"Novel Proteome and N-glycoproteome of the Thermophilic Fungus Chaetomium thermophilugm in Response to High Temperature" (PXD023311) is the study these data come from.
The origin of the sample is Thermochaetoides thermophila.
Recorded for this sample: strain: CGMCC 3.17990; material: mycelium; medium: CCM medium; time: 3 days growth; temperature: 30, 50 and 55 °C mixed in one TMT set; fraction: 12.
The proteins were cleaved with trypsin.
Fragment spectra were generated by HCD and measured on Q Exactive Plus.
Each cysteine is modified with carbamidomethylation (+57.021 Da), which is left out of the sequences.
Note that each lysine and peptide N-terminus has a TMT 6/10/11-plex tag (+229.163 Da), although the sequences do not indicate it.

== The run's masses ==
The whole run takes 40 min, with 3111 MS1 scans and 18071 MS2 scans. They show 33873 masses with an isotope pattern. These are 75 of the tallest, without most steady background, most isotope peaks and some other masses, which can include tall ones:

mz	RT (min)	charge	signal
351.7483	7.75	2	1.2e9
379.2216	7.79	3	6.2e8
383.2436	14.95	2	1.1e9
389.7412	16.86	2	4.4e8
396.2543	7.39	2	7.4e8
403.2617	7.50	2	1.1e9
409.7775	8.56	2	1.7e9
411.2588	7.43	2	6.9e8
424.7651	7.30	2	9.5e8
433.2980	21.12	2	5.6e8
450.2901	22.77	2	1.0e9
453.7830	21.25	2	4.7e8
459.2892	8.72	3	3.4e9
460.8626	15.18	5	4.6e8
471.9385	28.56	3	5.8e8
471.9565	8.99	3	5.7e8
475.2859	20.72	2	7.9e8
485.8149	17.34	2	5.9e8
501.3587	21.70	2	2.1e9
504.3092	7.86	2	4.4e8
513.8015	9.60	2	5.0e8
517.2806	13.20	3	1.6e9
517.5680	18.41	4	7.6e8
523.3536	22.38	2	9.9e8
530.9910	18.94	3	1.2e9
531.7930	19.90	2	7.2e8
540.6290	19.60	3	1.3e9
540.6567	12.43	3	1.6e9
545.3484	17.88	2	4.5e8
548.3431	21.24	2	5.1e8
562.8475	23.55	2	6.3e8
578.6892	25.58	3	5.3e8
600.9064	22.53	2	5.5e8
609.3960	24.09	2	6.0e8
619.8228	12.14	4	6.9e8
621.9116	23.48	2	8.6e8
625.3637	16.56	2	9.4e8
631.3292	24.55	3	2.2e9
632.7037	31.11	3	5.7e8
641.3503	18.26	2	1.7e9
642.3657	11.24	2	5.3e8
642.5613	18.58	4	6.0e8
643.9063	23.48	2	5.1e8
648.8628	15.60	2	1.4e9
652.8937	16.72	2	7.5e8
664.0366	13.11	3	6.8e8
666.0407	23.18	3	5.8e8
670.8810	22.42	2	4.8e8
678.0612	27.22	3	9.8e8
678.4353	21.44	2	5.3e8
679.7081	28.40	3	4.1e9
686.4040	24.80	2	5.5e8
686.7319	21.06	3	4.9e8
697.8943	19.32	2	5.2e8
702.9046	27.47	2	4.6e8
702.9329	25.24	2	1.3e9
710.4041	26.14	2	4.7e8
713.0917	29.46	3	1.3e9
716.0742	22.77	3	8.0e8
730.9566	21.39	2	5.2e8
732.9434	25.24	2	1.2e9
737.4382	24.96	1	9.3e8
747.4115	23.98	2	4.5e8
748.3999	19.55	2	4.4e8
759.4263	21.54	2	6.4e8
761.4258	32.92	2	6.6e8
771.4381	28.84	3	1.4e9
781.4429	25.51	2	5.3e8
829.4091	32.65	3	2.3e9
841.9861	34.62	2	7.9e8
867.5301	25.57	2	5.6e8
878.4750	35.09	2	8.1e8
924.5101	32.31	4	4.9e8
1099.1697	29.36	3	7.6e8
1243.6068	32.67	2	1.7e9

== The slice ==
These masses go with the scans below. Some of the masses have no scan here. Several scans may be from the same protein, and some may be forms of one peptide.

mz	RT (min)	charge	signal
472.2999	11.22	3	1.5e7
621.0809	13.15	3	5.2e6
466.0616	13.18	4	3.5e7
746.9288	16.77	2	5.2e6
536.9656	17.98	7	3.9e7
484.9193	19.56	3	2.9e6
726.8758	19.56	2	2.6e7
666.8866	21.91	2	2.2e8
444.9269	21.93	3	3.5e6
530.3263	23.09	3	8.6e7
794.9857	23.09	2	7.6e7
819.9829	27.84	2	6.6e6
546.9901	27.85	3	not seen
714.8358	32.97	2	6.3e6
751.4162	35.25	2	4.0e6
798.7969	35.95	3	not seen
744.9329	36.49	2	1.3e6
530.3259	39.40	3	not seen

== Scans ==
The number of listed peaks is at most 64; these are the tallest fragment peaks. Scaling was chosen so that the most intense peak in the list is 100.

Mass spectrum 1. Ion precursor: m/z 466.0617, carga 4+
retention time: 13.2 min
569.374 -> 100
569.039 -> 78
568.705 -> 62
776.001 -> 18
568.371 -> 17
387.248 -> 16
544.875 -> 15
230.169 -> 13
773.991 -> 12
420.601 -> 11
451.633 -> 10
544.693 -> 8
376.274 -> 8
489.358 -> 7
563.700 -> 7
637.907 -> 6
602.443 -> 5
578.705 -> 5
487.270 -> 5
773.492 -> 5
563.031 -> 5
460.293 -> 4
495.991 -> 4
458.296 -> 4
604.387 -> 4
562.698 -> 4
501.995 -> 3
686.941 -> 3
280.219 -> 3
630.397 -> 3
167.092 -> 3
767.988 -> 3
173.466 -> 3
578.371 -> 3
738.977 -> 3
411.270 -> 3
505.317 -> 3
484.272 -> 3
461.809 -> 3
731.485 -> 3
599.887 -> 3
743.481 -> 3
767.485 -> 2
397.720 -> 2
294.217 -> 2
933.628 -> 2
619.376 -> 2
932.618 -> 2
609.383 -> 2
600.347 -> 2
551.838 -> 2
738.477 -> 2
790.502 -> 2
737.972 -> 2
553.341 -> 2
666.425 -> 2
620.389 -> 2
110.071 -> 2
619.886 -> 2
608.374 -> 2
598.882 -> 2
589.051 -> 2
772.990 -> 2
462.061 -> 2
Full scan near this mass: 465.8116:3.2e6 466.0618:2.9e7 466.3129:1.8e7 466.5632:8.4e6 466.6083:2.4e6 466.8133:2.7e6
Peak labels: 376.274 is y1 | 489.358 is y2 | 602.443 is y3 | 731.485 is y4 | 544.875 is y5++ | 637.907 is y7++ | 294.217 is b1++ | 773.492 is b3 | 387.248 is b3++ | 630.397 is b5++ | 420.601 is b5+++ | 686.941 is b6++ | 458.296 is b6+++ | 743.481 is b7++ | 495.991 is b7+++ | 461.809 is p-NH3++++ | 230.169 is tag ion | 462.061 is p-NH3++++ isotope
Best candidate: KADKEIIK
Chance of being right: 0.99

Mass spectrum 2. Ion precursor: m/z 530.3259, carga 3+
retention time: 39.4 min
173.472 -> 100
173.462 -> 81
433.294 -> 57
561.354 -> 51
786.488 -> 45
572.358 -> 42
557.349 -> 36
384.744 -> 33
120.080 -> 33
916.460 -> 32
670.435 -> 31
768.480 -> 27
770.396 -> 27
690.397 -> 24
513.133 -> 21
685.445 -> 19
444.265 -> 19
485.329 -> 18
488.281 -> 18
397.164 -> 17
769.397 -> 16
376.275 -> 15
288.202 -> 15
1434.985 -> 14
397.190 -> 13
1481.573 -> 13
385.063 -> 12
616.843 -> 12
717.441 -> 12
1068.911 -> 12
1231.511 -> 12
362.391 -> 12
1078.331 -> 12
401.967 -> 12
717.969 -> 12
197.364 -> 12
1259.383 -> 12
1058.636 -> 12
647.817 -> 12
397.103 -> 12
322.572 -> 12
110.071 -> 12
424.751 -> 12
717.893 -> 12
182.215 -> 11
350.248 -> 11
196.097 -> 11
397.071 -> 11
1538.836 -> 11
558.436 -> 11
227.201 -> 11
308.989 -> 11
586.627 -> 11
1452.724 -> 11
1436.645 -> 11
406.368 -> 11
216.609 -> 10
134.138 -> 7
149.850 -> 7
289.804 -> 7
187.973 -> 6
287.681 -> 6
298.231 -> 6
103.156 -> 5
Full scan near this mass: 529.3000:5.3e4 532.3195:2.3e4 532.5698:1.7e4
Peak labels: 376.275 is y1 | 433.294 is y2 | 561.354 is y3 | 690.397 is y4 | 485.329 is b3 | 572.358 is b4 | 685.445 is b5 | 786.488 is b6 | 768.480 is b6-H2O
Best candidate: LAASITLEQGK
Chance of being right: 0.99
Probably co-isolated: VDLIFGSHAELR (3+), giving 288.202 is y2 | 444.265 is b2 | 488.281 is y4 | 557.349 is b3 | 670.435 is b4 | 769.397 is y7 | 916.460 is y8

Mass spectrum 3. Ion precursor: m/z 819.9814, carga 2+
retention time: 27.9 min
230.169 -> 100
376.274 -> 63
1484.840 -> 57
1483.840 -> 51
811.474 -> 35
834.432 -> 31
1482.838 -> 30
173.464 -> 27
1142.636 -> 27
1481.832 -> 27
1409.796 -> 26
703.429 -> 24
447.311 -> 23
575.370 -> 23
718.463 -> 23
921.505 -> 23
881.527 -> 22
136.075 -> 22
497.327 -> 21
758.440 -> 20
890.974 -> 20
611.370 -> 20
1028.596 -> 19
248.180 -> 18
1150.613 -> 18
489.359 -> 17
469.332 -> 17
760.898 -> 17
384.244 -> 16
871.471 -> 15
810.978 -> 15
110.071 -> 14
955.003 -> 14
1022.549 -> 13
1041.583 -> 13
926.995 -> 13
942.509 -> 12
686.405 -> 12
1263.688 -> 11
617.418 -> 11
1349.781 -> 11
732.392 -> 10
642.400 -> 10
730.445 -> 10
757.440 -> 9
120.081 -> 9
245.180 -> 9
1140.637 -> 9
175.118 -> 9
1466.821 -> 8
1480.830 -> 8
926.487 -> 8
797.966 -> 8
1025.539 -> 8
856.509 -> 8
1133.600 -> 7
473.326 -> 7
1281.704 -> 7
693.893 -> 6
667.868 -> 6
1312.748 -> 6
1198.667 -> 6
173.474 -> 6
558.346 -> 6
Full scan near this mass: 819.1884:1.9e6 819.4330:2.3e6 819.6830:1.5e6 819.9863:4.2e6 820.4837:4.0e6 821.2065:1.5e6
Peak labels: 376.274 is y1 | 489.359 is y2 | 617.418 is y3 | 718.463 is y4 | 881.527 is y5 | 1028.596 is y6 | 1142.636 is y7 | 1312.748 is y9 | 384.244 is b2 | 497.327 is b3 | 611.370 is b4 | 758.440 is b5 | 921.505 is b6 | 1022.549 is b7 | 1150.613 is b8 | 1263.688 is b9 | 469.332 is a3 | 730.445 is a5 | 810.978 is p-H2O++ | 811.474 is p-NH3++ | 120.081 is Imm-F | 136.075 is Imm-Y | 230.169 is tag ion
Best candidate: PGINFYTQLK
Chance of being right: 0.99

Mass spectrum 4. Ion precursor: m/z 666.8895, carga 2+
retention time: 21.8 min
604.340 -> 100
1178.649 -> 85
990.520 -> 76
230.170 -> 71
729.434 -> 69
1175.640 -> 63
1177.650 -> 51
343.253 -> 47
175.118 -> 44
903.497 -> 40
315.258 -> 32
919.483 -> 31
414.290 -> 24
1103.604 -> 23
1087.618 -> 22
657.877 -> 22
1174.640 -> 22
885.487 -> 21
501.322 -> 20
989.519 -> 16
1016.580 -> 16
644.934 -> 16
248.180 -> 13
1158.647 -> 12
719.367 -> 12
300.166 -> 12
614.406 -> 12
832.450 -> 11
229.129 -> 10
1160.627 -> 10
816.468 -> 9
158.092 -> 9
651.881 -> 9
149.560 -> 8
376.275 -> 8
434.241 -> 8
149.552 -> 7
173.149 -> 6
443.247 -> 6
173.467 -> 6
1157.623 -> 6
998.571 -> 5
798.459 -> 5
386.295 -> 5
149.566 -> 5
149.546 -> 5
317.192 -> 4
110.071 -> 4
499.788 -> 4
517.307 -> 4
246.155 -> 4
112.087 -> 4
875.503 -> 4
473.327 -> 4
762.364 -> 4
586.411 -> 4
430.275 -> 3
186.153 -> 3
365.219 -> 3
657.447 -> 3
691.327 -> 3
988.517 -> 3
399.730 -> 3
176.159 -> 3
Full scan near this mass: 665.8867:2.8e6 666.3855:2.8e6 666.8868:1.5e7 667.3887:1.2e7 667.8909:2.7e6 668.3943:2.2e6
Peak labels: 175.118 is y1 | 246.155 is y2 | 317.192 is y3 | 430.275 is y4 | 517.307 is y5 | 604.340 is y6 | 719.367 is y7 | 832.450 is y8 | 919.483 is y9 | 990.520 is y10 | 343.253 is b1 | 414.290 is b2 | 501.322 is b3 | 614.406 is b4 | 729.434 is b5 | 816.468 is b6 | 903.497 is b7 | 1016.580 is b8 | 1087.618 is b9 | 1158.647 is b10 | 158.092 is y1-NH3 | 229.129 is y2-NH3 | 300.166 is y3-NH3 | 798.459 is b6-H2O | 885.487 is b7-H2O | 998.571 is b8-H2O | 315.258 is a1 | 386.295 is a2 | 473.327 is a3 | 586.411 is a4 | 875.503 is a7 | 657.877 is p-H2O++ | 112.087 is Imm-R-NH3 | 230.170 is tag ion
Best candidate: LASIDSSLAAR
Chance of being right: 0.99

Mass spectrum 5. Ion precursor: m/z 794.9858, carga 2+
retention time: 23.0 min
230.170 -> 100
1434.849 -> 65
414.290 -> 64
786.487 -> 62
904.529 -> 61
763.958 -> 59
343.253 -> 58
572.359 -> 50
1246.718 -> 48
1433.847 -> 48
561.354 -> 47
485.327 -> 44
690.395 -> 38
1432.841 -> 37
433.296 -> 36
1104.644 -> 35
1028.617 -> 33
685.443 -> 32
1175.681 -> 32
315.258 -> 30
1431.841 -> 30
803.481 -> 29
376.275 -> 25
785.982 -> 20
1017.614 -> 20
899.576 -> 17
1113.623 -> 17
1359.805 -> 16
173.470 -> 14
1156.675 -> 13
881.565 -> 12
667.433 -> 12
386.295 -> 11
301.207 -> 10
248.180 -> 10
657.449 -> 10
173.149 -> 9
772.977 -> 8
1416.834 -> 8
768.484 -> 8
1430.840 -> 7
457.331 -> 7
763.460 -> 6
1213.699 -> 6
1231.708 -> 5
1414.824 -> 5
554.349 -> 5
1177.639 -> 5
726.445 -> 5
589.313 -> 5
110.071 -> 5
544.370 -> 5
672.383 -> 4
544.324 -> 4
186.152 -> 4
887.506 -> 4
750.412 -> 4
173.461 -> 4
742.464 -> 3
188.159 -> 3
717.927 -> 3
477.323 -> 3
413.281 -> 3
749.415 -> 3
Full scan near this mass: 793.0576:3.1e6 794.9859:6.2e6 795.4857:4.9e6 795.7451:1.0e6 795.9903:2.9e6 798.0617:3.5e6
Same neutral mass as scan 2, at another charge, but 16 min earlier. Recurring here: that scan's b3, b4, b5, b6, y1, y2, y3 and y4.
Peak labels: 376.275 is y1 | 433.296 is y2 | 561.354 is y3 | 690.395 is y4 | 803.481 is y5 | 904.529 is y6 | 1017.614 is y7 | 1104.644 is y8 | 1175.681 is y9 | 1246.718 is y10 | 343.253 is b1 | 414.290 is b2 | 485.327 is b3 | 572.359 is b4 | 685.443 is b5 | 786.487 is b6 | 899.576 is b7 | 1028.617 is b8 | 1156.675 is b9 | 1213.699 is b10 | 544.324 is y3-NH3 | 672.383 is y4-H2O | 887.506 is y6-NH3 | 554.349 is b4-H2O | 667.433 is b5-H2O | 768.484 is b6-H2O | 881.565 is b7-H2O | 315.258 is a1 | 386.295 is a2 | 457.331 is a3 | 657.449 is a5 | 785.982 is p-H2O++ | 230.170 is tag ion
Best candidate: LAASITLEQGK
Chance of being right: 0.99

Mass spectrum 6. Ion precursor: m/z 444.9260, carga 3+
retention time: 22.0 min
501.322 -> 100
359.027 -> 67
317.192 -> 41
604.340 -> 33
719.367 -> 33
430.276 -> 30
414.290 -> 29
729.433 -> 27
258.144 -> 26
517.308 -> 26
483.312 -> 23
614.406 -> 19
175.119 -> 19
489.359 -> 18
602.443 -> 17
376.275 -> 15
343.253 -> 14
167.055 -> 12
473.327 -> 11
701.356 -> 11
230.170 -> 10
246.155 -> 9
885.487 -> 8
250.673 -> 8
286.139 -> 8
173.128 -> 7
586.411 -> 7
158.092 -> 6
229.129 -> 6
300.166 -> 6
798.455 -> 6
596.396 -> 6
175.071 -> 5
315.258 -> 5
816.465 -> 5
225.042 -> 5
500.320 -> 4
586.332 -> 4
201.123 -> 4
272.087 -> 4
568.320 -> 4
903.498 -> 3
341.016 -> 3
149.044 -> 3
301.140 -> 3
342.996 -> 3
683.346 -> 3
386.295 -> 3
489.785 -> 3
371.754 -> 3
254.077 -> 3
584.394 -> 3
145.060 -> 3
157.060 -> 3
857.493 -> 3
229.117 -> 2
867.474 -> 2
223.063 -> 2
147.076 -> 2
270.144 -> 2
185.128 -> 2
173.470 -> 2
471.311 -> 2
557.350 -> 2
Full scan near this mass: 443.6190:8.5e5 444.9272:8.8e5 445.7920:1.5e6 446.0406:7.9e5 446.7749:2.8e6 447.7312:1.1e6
The same neutral mass as scan 4, in a different charge state and at about the same time. Recurring here: that scan's b7, y1, y2, y3, y4, y5, y6 and y7.
Peak labels: 175.119 is y1 | 246.155 is y2 | 317.192 is y3 | 430.276 is y4 | 517.308 is y5 | 604.340 is y6 | 719.367 is y7 | 343.253 is b1 | 414.290 is b2 | 501.322 is b3 | 614.406 is b4 | 729.433 is b5 | 816.465 is b6 | 903.498 is b7 | 158.092 is y1-NH3 | 229.129 is y2-NH3 | 300.166 is y3-NH3 | 586.332 is y6-H2O | 701.356 is y7-H2O | 483.312 is b3-H2O | 596.396 is b4-H2O | 798.455 is b6-H2O | 885.487 is b7-H2O | 315.258 is a1 | 386.295 is a2 | 473.327 is a3 | 586.411 is a4 | 147.076 is int. SS-CO | 157.060 is int. SS-H2O | 173.128 is int. SI-CO | 175.071 is int. SS | 185.128 is int. LA | 201.123 is int. SI | 229.117 is int. ID | 230.170 is tag ion
Best candidate: LASIDSSLAAR
Chance of being right: 0.99

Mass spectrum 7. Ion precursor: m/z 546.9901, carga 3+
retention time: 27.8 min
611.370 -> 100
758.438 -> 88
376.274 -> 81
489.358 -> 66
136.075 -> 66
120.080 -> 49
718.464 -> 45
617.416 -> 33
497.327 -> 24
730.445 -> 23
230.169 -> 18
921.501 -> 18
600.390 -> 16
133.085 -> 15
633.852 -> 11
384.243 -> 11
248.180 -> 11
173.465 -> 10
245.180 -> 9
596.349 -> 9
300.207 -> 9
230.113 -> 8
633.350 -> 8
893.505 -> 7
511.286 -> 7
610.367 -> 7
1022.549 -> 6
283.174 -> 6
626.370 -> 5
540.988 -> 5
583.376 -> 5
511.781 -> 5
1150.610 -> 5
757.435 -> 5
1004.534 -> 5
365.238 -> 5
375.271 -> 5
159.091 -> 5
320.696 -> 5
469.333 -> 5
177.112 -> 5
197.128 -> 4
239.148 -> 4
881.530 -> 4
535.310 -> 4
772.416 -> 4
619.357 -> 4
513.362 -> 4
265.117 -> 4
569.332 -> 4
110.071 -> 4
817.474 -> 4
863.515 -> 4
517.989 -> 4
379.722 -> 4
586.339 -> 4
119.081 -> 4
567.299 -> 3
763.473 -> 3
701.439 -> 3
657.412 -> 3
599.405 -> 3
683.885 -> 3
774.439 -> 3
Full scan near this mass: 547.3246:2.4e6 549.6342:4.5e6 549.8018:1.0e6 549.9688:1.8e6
The same neutral mass as scan 3, in a different charge state and at about the same time. Recurring here: that scan's b6, b7, b8, y1, y2, y3, y4 and y5.
Peak labels: 376.274 is y1 | 489.358 is y2 | 245.180 is y2++ | 617.416 is y3 | 718.464 is y4 | 881.530 is y5 | 384.243 is b2 | 497.327 is b3 | 611.370 is b4 | 758.438 is b5 | 921.501 is b6 | 1022.549 is b7 | 1150.610 is b8 | 599.405 is y3-H2O | 600.390 is y3-NH3 | 701.439 is y4-NH3 | 863.515 is y5-H2O | 619.357 is y8-H2O++ | 1004.534 is b7-H2O | 469.333 is a3 | 583.376 is a4 | 730.445 is a5 | 893.505 is a6 | 540.988 is p-H2O+++ | 230.113 is int. TQ | 265.117 is int. YT | 120.080 is Imm-F | 136.075 is Imm-Y | 230.169 is tag ion
Best candidate: PGINFYTQLK
Chance of being right: 0.99

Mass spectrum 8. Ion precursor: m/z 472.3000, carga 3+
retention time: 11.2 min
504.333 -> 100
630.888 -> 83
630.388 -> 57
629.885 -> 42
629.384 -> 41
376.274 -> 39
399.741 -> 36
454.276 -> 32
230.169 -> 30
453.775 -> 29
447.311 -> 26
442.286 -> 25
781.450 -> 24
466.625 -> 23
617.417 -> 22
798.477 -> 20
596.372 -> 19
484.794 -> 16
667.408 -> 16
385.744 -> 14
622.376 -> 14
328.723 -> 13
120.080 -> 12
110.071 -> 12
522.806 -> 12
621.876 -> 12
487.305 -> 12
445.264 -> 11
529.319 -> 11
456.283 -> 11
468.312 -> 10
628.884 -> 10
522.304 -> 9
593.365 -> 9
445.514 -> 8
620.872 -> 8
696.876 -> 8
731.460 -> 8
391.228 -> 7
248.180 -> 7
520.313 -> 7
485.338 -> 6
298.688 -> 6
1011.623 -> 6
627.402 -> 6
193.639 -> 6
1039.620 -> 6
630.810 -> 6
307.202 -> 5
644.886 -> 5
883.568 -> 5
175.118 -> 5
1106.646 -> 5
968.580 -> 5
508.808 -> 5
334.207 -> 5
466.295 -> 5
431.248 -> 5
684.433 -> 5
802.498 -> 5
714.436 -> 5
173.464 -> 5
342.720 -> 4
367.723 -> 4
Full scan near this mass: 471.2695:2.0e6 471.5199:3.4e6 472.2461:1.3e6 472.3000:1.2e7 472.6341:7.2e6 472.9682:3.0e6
Peak labels: 376.274 is y1 | 447.311 is y2 | 504.333 is y3 | 617.417 is y4 | 731.460 is y5 | 802.498 is y6 | 193.639 is b1++ | 485.338 is b2 | 307.202 is b3++ | 684.433 is b4 | 342.720 is b4++ | 798.477 is b5 | 399.741 is b5++ | 456.283 is b6++ | 968.580 is b7 | 484.794 is b7++ | 1039.620 is b8 | 520.313 is b8++ | 487.305 is y3-NH3 | 714.436 is y5-NH3 | 468.312 is b2-NH3 | 596.372 is b3-NH3 | 298.688 is b3-NH3++ | 667.408 is b4-NH3 | 334.207 is b4-NH3++ | 781.450 is b5-NH3 | 391.228 is b5-NH3++ | 1011.623 is a8 | 466.295 is p-H2O+++ | 466.625 is p-NH3+++ | 230.169 is tag ion
Best candidate: RVQANLGAK
Chance of being right: 0.99

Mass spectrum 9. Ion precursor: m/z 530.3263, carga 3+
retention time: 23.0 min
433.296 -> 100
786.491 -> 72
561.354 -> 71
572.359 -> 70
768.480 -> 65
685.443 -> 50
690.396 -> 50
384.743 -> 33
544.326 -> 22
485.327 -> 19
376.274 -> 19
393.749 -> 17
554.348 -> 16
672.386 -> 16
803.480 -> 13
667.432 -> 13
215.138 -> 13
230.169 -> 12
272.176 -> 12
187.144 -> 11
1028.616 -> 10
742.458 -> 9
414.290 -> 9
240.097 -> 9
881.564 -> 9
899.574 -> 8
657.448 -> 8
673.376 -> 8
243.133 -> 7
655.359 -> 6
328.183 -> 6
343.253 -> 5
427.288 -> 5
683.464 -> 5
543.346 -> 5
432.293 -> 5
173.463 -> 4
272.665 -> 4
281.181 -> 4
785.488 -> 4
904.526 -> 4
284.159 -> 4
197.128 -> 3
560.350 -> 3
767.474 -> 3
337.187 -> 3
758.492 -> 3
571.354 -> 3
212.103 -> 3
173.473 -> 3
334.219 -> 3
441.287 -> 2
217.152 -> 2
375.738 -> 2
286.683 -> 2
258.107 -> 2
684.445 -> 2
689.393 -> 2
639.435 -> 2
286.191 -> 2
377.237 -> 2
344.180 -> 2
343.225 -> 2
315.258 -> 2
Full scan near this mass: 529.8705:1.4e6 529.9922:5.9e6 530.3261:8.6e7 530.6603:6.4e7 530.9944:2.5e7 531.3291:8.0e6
The same neutral mass as scan 5, in a different charge state and at about the same time. The peaks in common include scan 5's b7, b8, y1, y2, y3, y4, y5 and y6.
Peak labels: 376.274 is y1 | 433.296 is y2 | 217.152 is y2++ | 561.354 is y3 | 281.181 is y3++ | 690.396 is y4 | 803.480 is y5 | 904.526 is y6 | 343.253 is b1 | 414.290 is b2 | 485.327 is b3 | 572.359 is b4 | 685.443 is b5 | 786.491 is b6 | 899.574 is b7 | 1028.616 is b8 | 543.346 is y3-H2O | 544.326 is y3-NH3 | 272.665 is y3-NH3++ | 672.386 is y4-H2O | 673.376 is y4-NH3 | 337.187 is y4-NH3++ | 554.348 is b4-H2O | 667.432 is b5-H2O | 768.480 is b6-H2O | 881.564 is b7-H2O | 315.258 is a1 | 657.448 is a5 | 758.492 is a6 | 187.144 is int. IT-CO | 197.128 is int. IT-H2O | 215.138 is int. IT | 240.097 is int. EQ-H2O | 243.133 is int. LE | 258.107 is int. EQ | 344.180 is int. TLE | 230.169 is tag ion
Best candidate: LAASITLEQGK
Chance of being right: 0.99

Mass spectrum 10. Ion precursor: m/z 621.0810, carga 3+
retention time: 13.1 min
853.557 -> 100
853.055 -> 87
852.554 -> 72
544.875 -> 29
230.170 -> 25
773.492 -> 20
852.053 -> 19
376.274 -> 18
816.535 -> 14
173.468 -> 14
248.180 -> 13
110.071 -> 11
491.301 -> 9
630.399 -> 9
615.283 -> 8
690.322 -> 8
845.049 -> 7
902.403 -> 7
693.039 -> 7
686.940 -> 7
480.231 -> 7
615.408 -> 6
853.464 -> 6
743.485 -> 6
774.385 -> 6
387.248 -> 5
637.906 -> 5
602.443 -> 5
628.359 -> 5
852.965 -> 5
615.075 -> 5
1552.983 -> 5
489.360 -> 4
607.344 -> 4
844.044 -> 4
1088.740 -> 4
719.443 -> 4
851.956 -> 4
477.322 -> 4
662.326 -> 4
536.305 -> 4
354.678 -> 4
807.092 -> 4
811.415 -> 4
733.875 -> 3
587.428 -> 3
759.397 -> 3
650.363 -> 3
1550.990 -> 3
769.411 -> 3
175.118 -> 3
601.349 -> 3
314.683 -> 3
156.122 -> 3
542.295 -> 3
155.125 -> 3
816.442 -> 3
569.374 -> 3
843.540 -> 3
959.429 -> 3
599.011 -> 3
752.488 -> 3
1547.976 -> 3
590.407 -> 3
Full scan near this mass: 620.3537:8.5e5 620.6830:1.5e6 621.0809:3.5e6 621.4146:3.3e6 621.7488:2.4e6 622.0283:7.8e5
The same neutral mass as scan 1, in a different charge state and at about the same time. Recurring here: scan 1's b5++, b6++, b7++, y1, y2, y3, y5++ and y7++.
Peak labels: 376.274 is y1 | 489.360 is y2 | 602.443 is y3 | 1088.740 is y5 | 544.875 is y5++ | 637.906 is y7++ | 587.428 is b1 | 773.492 is b3 | 387.248 is b3++ | 630.399 is b5++ | 686.940 is b6++ | 743.485 is b7++ | 615.075 is p-H2O+++ | 615.408 is p-NH3+++ | 230.170 is tag ion
Best candidate: KADKEIIK
Chance of being right: 0.99

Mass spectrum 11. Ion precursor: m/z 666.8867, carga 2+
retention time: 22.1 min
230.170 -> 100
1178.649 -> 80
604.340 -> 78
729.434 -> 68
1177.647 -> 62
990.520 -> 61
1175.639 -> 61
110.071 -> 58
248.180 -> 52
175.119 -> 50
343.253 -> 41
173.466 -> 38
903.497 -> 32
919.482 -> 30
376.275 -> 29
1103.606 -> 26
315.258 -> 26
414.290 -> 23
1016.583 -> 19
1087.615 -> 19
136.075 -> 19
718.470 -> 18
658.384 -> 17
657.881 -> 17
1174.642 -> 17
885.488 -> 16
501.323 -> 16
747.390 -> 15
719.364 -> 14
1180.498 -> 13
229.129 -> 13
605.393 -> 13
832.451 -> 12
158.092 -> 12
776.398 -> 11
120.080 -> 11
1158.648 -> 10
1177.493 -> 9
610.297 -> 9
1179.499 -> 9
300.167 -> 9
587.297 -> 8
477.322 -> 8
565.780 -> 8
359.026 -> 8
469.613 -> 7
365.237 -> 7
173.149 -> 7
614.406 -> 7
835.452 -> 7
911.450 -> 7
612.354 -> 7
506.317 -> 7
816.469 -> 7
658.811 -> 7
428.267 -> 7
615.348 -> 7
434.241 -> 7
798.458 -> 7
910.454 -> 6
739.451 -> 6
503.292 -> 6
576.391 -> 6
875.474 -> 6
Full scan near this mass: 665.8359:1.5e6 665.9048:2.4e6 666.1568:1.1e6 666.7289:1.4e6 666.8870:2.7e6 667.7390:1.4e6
Same neutral mass as scan 6, in a different charge state and at about the same time. The peaks in common include that scan's b3, b4, b5, b6, b7, y1, y6 and y7.
Peak labels: 175.119 is y1 | 604.340 is y6 | 719.364 is y7 | 832.451 is y8 | 919.482 is y9 | 990.520 is y10 | 343.253 is b1 | 414.290 is b2 | 501.323 is b3 | 614.406 is b4 | 729.434 is b5 | 816.469 is b6 | 903.497 is b7 | 1016.583 is b8 | 1087.615 is b9 | 1158.648 is b10 | 158.092 is y1-NH3 | 229.129 is y2-NH3 | 300.167 is y3-NH3 | 798.458 is b6-H2O | 885.488 is b7-H2O | 315.258 is a1 | 657.881 is p-H2O++ | 230.170 is tag ion | 658.384 is p-H2O++ isotope
Best candidate: LASIDSSLAAR
Chance of being right: 0.99

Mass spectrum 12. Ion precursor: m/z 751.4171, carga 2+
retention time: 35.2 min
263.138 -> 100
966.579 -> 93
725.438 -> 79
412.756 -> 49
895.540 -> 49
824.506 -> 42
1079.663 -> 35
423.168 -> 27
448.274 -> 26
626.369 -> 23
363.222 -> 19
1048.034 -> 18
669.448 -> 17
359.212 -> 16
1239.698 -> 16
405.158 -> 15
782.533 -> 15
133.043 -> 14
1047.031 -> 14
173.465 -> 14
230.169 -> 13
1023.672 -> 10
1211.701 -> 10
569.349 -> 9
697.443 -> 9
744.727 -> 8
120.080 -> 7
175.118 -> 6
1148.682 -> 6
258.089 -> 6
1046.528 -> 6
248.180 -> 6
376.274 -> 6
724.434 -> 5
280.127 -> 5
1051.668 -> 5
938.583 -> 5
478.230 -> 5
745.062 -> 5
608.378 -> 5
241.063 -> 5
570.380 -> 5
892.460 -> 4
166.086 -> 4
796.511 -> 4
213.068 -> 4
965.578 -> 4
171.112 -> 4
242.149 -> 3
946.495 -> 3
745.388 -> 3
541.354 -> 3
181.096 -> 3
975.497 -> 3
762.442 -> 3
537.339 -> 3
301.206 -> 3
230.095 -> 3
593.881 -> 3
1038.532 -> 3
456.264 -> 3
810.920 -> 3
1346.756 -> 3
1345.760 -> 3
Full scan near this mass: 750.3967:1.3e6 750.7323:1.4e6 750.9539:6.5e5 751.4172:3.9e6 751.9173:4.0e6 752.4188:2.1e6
Peak labels: 166.086 is y1 | 263.138 is y2 | 423.168 is y3 | 359.212 is b1 | 456.264 is b2 | 569.349 is b3 | 626.369 is b4 | 725.438 is b5 | 824.506 is b6 | 895.540 is b7 | 966.579 is b8 | 1079.663 is b9 | 1239.698 is b10 | 405.158 is y3-H2O | 541.354 is a3 | 697.443 is a5 | 796.511 is a6 | 938.583 is a8 | 1051.668 is a9 | 1211.701 is a10 | 171.112 is int. LG | 230.095 is int. CP-CO | 242.149 is int. VAA | 258.089 is int. CP | 537.339 is int. PLGVVA | 120.080 is Imm-F | 133.043 is Imm-C(cam) | 230.169 is tag ion
Best candidate: EPLGVVAAICPF
Chance of being right: 0.99

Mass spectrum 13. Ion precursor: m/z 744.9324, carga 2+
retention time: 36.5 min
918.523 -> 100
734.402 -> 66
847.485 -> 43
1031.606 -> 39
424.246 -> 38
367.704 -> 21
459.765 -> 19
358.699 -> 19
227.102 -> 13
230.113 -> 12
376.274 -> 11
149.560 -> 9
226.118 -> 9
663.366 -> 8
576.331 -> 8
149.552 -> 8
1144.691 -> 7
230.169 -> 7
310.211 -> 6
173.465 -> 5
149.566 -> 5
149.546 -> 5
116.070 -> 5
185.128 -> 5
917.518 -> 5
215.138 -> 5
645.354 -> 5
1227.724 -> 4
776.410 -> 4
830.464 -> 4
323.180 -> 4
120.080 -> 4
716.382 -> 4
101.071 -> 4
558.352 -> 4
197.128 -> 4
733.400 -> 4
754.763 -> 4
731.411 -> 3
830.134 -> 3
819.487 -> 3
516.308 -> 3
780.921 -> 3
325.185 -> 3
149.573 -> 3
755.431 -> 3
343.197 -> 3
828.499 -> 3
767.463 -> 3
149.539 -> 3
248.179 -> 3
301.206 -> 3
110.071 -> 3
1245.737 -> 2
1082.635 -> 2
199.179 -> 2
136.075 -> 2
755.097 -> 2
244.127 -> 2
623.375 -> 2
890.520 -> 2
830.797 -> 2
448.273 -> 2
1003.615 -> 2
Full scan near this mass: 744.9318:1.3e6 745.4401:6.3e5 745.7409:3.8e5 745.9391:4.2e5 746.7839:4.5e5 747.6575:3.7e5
Peak labels: 116.070 is y1 | 244.127 is y2 | 301.206 is b1 | 448.273 is b2 | 576.331 is b3 | 663.366 is b4 | 734.402 is b5 | 847.485 is b6 | 918.523 is b7 | 1031.606 is b8 | 1144.691 is b9 | 1245.737 is b10 | 226.118 is y2-H2O | 227.102 is y2-NH3 | 645.354 is b4-H2O | 830.464 is b6-NH3 | 1227.724 is b10-H2O | 819.487 is a6 | 1003.615 is a8 | 185.128 is int. AL | 197.128 is int. LT-H2O | 215.138 is int. LT | 230.113 is int. TQ | 325.185 is int. LTQ-H2O | 343.197 is int. LTQ | 101.071 is Imm-Q | 120.080 is Imm-F | 230.169 is tag ion
Best candidate: AFQSALALLTQP
Chance of being right: 0.99

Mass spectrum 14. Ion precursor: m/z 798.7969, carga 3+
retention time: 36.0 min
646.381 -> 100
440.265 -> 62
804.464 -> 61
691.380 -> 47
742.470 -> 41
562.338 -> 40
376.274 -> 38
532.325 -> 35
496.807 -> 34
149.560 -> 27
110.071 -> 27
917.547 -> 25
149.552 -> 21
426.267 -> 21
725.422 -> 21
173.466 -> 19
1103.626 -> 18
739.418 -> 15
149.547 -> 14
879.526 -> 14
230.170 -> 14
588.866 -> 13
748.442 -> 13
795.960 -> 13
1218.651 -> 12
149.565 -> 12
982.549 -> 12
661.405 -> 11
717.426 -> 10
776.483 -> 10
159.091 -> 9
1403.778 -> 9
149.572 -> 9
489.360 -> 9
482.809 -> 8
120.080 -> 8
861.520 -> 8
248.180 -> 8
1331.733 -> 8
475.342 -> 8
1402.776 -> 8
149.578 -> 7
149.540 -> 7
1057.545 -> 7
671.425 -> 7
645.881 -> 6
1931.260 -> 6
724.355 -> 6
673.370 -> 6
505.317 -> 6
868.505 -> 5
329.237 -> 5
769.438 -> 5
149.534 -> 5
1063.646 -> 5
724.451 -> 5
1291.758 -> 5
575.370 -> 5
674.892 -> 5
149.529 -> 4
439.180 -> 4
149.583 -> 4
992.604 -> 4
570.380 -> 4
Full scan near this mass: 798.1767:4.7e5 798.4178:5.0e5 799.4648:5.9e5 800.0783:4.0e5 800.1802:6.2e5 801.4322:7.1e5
Peak labels: 376.274 is y1 | 505.317 is y2 | 562.338 is y3 | 691.380 is y4 | 804.464 is y5 | 917.547 is y6 | 1103.626 is y7 | 1218.651 is y8 | 1331.733 is y9 | 1402.776 is y10 | 329.237 is b1 | 570.380 is b3 | 671.425 is b4 | 742.470 is b5 | 879.526 is b6 | 440.265 is b6++ | 992.604 is b7 | 496.807 is b7++ | 1063.646 is b8 | 532.325 is b8++ | 588.866 is b9++ | 1291.758 is b10 | 646.381 is b10++ | 739.418 is b11++ | 795.960 is b12++ | 673.370 is y4-H2O | 724.451 is b5-H2O | 110.071 is Imm-H | 159.091 is Imm-W | 230.170 is tag ion | 1403.778 is y10 isotope
Best candidate: VLQTAHIALDWLIEGEK
Chance of being right: 0.99

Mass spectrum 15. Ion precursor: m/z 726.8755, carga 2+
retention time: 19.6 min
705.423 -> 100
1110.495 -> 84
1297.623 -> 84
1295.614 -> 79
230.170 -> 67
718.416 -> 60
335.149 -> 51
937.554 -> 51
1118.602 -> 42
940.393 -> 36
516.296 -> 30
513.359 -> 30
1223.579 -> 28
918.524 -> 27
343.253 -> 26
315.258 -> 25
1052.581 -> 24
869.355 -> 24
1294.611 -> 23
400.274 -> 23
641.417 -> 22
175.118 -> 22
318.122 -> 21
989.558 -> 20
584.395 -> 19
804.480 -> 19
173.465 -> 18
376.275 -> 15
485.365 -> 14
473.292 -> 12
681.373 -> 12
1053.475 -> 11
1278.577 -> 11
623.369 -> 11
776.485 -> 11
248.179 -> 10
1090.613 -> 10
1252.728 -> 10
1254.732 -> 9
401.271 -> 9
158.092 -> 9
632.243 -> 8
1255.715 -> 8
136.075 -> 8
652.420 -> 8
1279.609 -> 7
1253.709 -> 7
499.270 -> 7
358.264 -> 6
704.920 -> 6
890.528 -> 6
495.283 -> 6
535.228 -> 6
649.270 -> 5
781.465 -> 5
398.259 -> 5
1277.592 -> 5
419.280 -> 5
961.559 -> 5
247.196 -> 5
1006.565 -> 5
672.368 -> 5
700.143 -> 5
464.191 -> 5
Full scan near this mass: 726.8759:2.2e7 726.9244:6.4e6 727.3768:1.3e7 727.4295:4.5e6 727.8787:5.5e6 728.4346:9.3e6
Peak labels: 175.118 is y1 | 335.149 is y2 | 464.191 is y3 | 535.228 is y4 | 649.270 is y5 | 869.355 is y7 | 940.393 is y8 | 1053.475 is y9 | 1110.495 is y10 | 343.253 is b1 | 400.274 is b2 | 513.359 is b3 | 584.395 is b4 | 641.417 is b5 | 804.480 is b6 | 918.524 is b7 | 989.558 is b8 | 1118.602 is b9 | 158.092 is y1-NH3 | 318.122 is y2-NH3 | 632.243 is y5-NH3 | 315.258 is a1 | 485.365 is a3 | 776.485 is a6 | 890.528 is a7 | 961.559 is a8 | 1090.613 is a9 | 136.075 is Imm-Y | 230.170 is tag ion
Best candidate: LGLAGYNAECR
Chance of being right: 0.99

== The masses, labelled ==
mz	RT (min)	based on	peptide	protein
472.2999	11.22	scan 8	RVQANLGAK	methylmalonate-semialdehyde dehydrogenase (CoA acylating) (G0SBH5)
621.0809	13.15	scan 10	KADKEIIK	Isoleucine--tRNA ligase, cytoplasmic (G0RYN8)
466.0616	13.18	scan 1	KADKEIIK	Isoleucine--tRNA ligase, cytoplasmic (G0RYN8)
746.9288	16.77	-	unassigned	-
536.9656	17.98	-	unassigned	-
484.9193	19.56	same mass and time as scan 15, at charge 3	LGLAGYNAECR	Isoleucine--tRNA ligase, cytoplasmic (G0RYN8)
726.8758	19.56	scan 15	LGLAGYNAECR	Isoleucine--tRNA ligase, cytoplasmic (G0RYN8)
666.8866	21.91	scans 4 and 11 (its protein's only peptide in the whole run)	LASIDSSLAAR	cyn1 (rests on one peptide)
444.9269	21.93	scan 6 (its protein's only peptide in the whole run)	LASIDSSLAAR	cyn1 (rests on one peptide)
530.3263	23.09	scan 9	LAASITLEQGK	methylmalonate-semialdehyde dehydrogenase (CoA acylating) (G0SBH5)
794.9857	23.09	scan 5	LAASITLEQGK	methylmalonate-semialdehyde dehydrogenase (CoA acylating) (G0SBH5)
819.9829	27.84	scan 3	PGINFYTQLK	methylmalonate-semialdehyde dehydrogenase (CoA acylating) (G0SBH5)
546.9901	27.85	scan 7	PGINFYTQLK	methylmalonate-semialdehyde dehydrogenase (CoA acylating) (G0SBH5)
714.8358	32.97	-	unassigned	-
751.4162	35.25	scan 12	EPLGVVAAICPF	methylmalonate-semialdehyde dehydrogenase (CoA acylating) (G0SBH5)
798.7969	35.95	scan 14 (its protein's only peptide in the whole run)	VLQTAHIALDWLIEGEK	Phosphoglycerate mutase-like protein (G0S2W2) (rests on one peptide)
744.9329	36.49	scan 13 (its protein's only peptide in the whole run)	AFQSALALLTQP	Uncharacterized protein (G0SF03) (rests on one peptide)
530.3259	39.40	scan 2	LAASITLEQGK	methylmalonate-semialdehyde dehydrogenase (CoA acylating) (G0SBH5)

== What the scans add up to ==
- Scans 1, 10 and 15: 2 peptides of Isoleucine--tRNA ligase, cytoplasmic (CTHT_0007350, G0RYN8, Chaetomium thermophilum). These scans cover residues 105-115 and 368-375 of its 2313 residues.
- Scans 2, 3, 5, 7, 8, 9 and 12: 4 peptides of methylmalonate-semialdehyde dehydrogenase (CoA acylating) (CTHT_0053600, G0SBH5, Chaetomium thermophilum). These scans cover residues 173-183, 227-238, 332-340 and 556-565 of its 589 residues.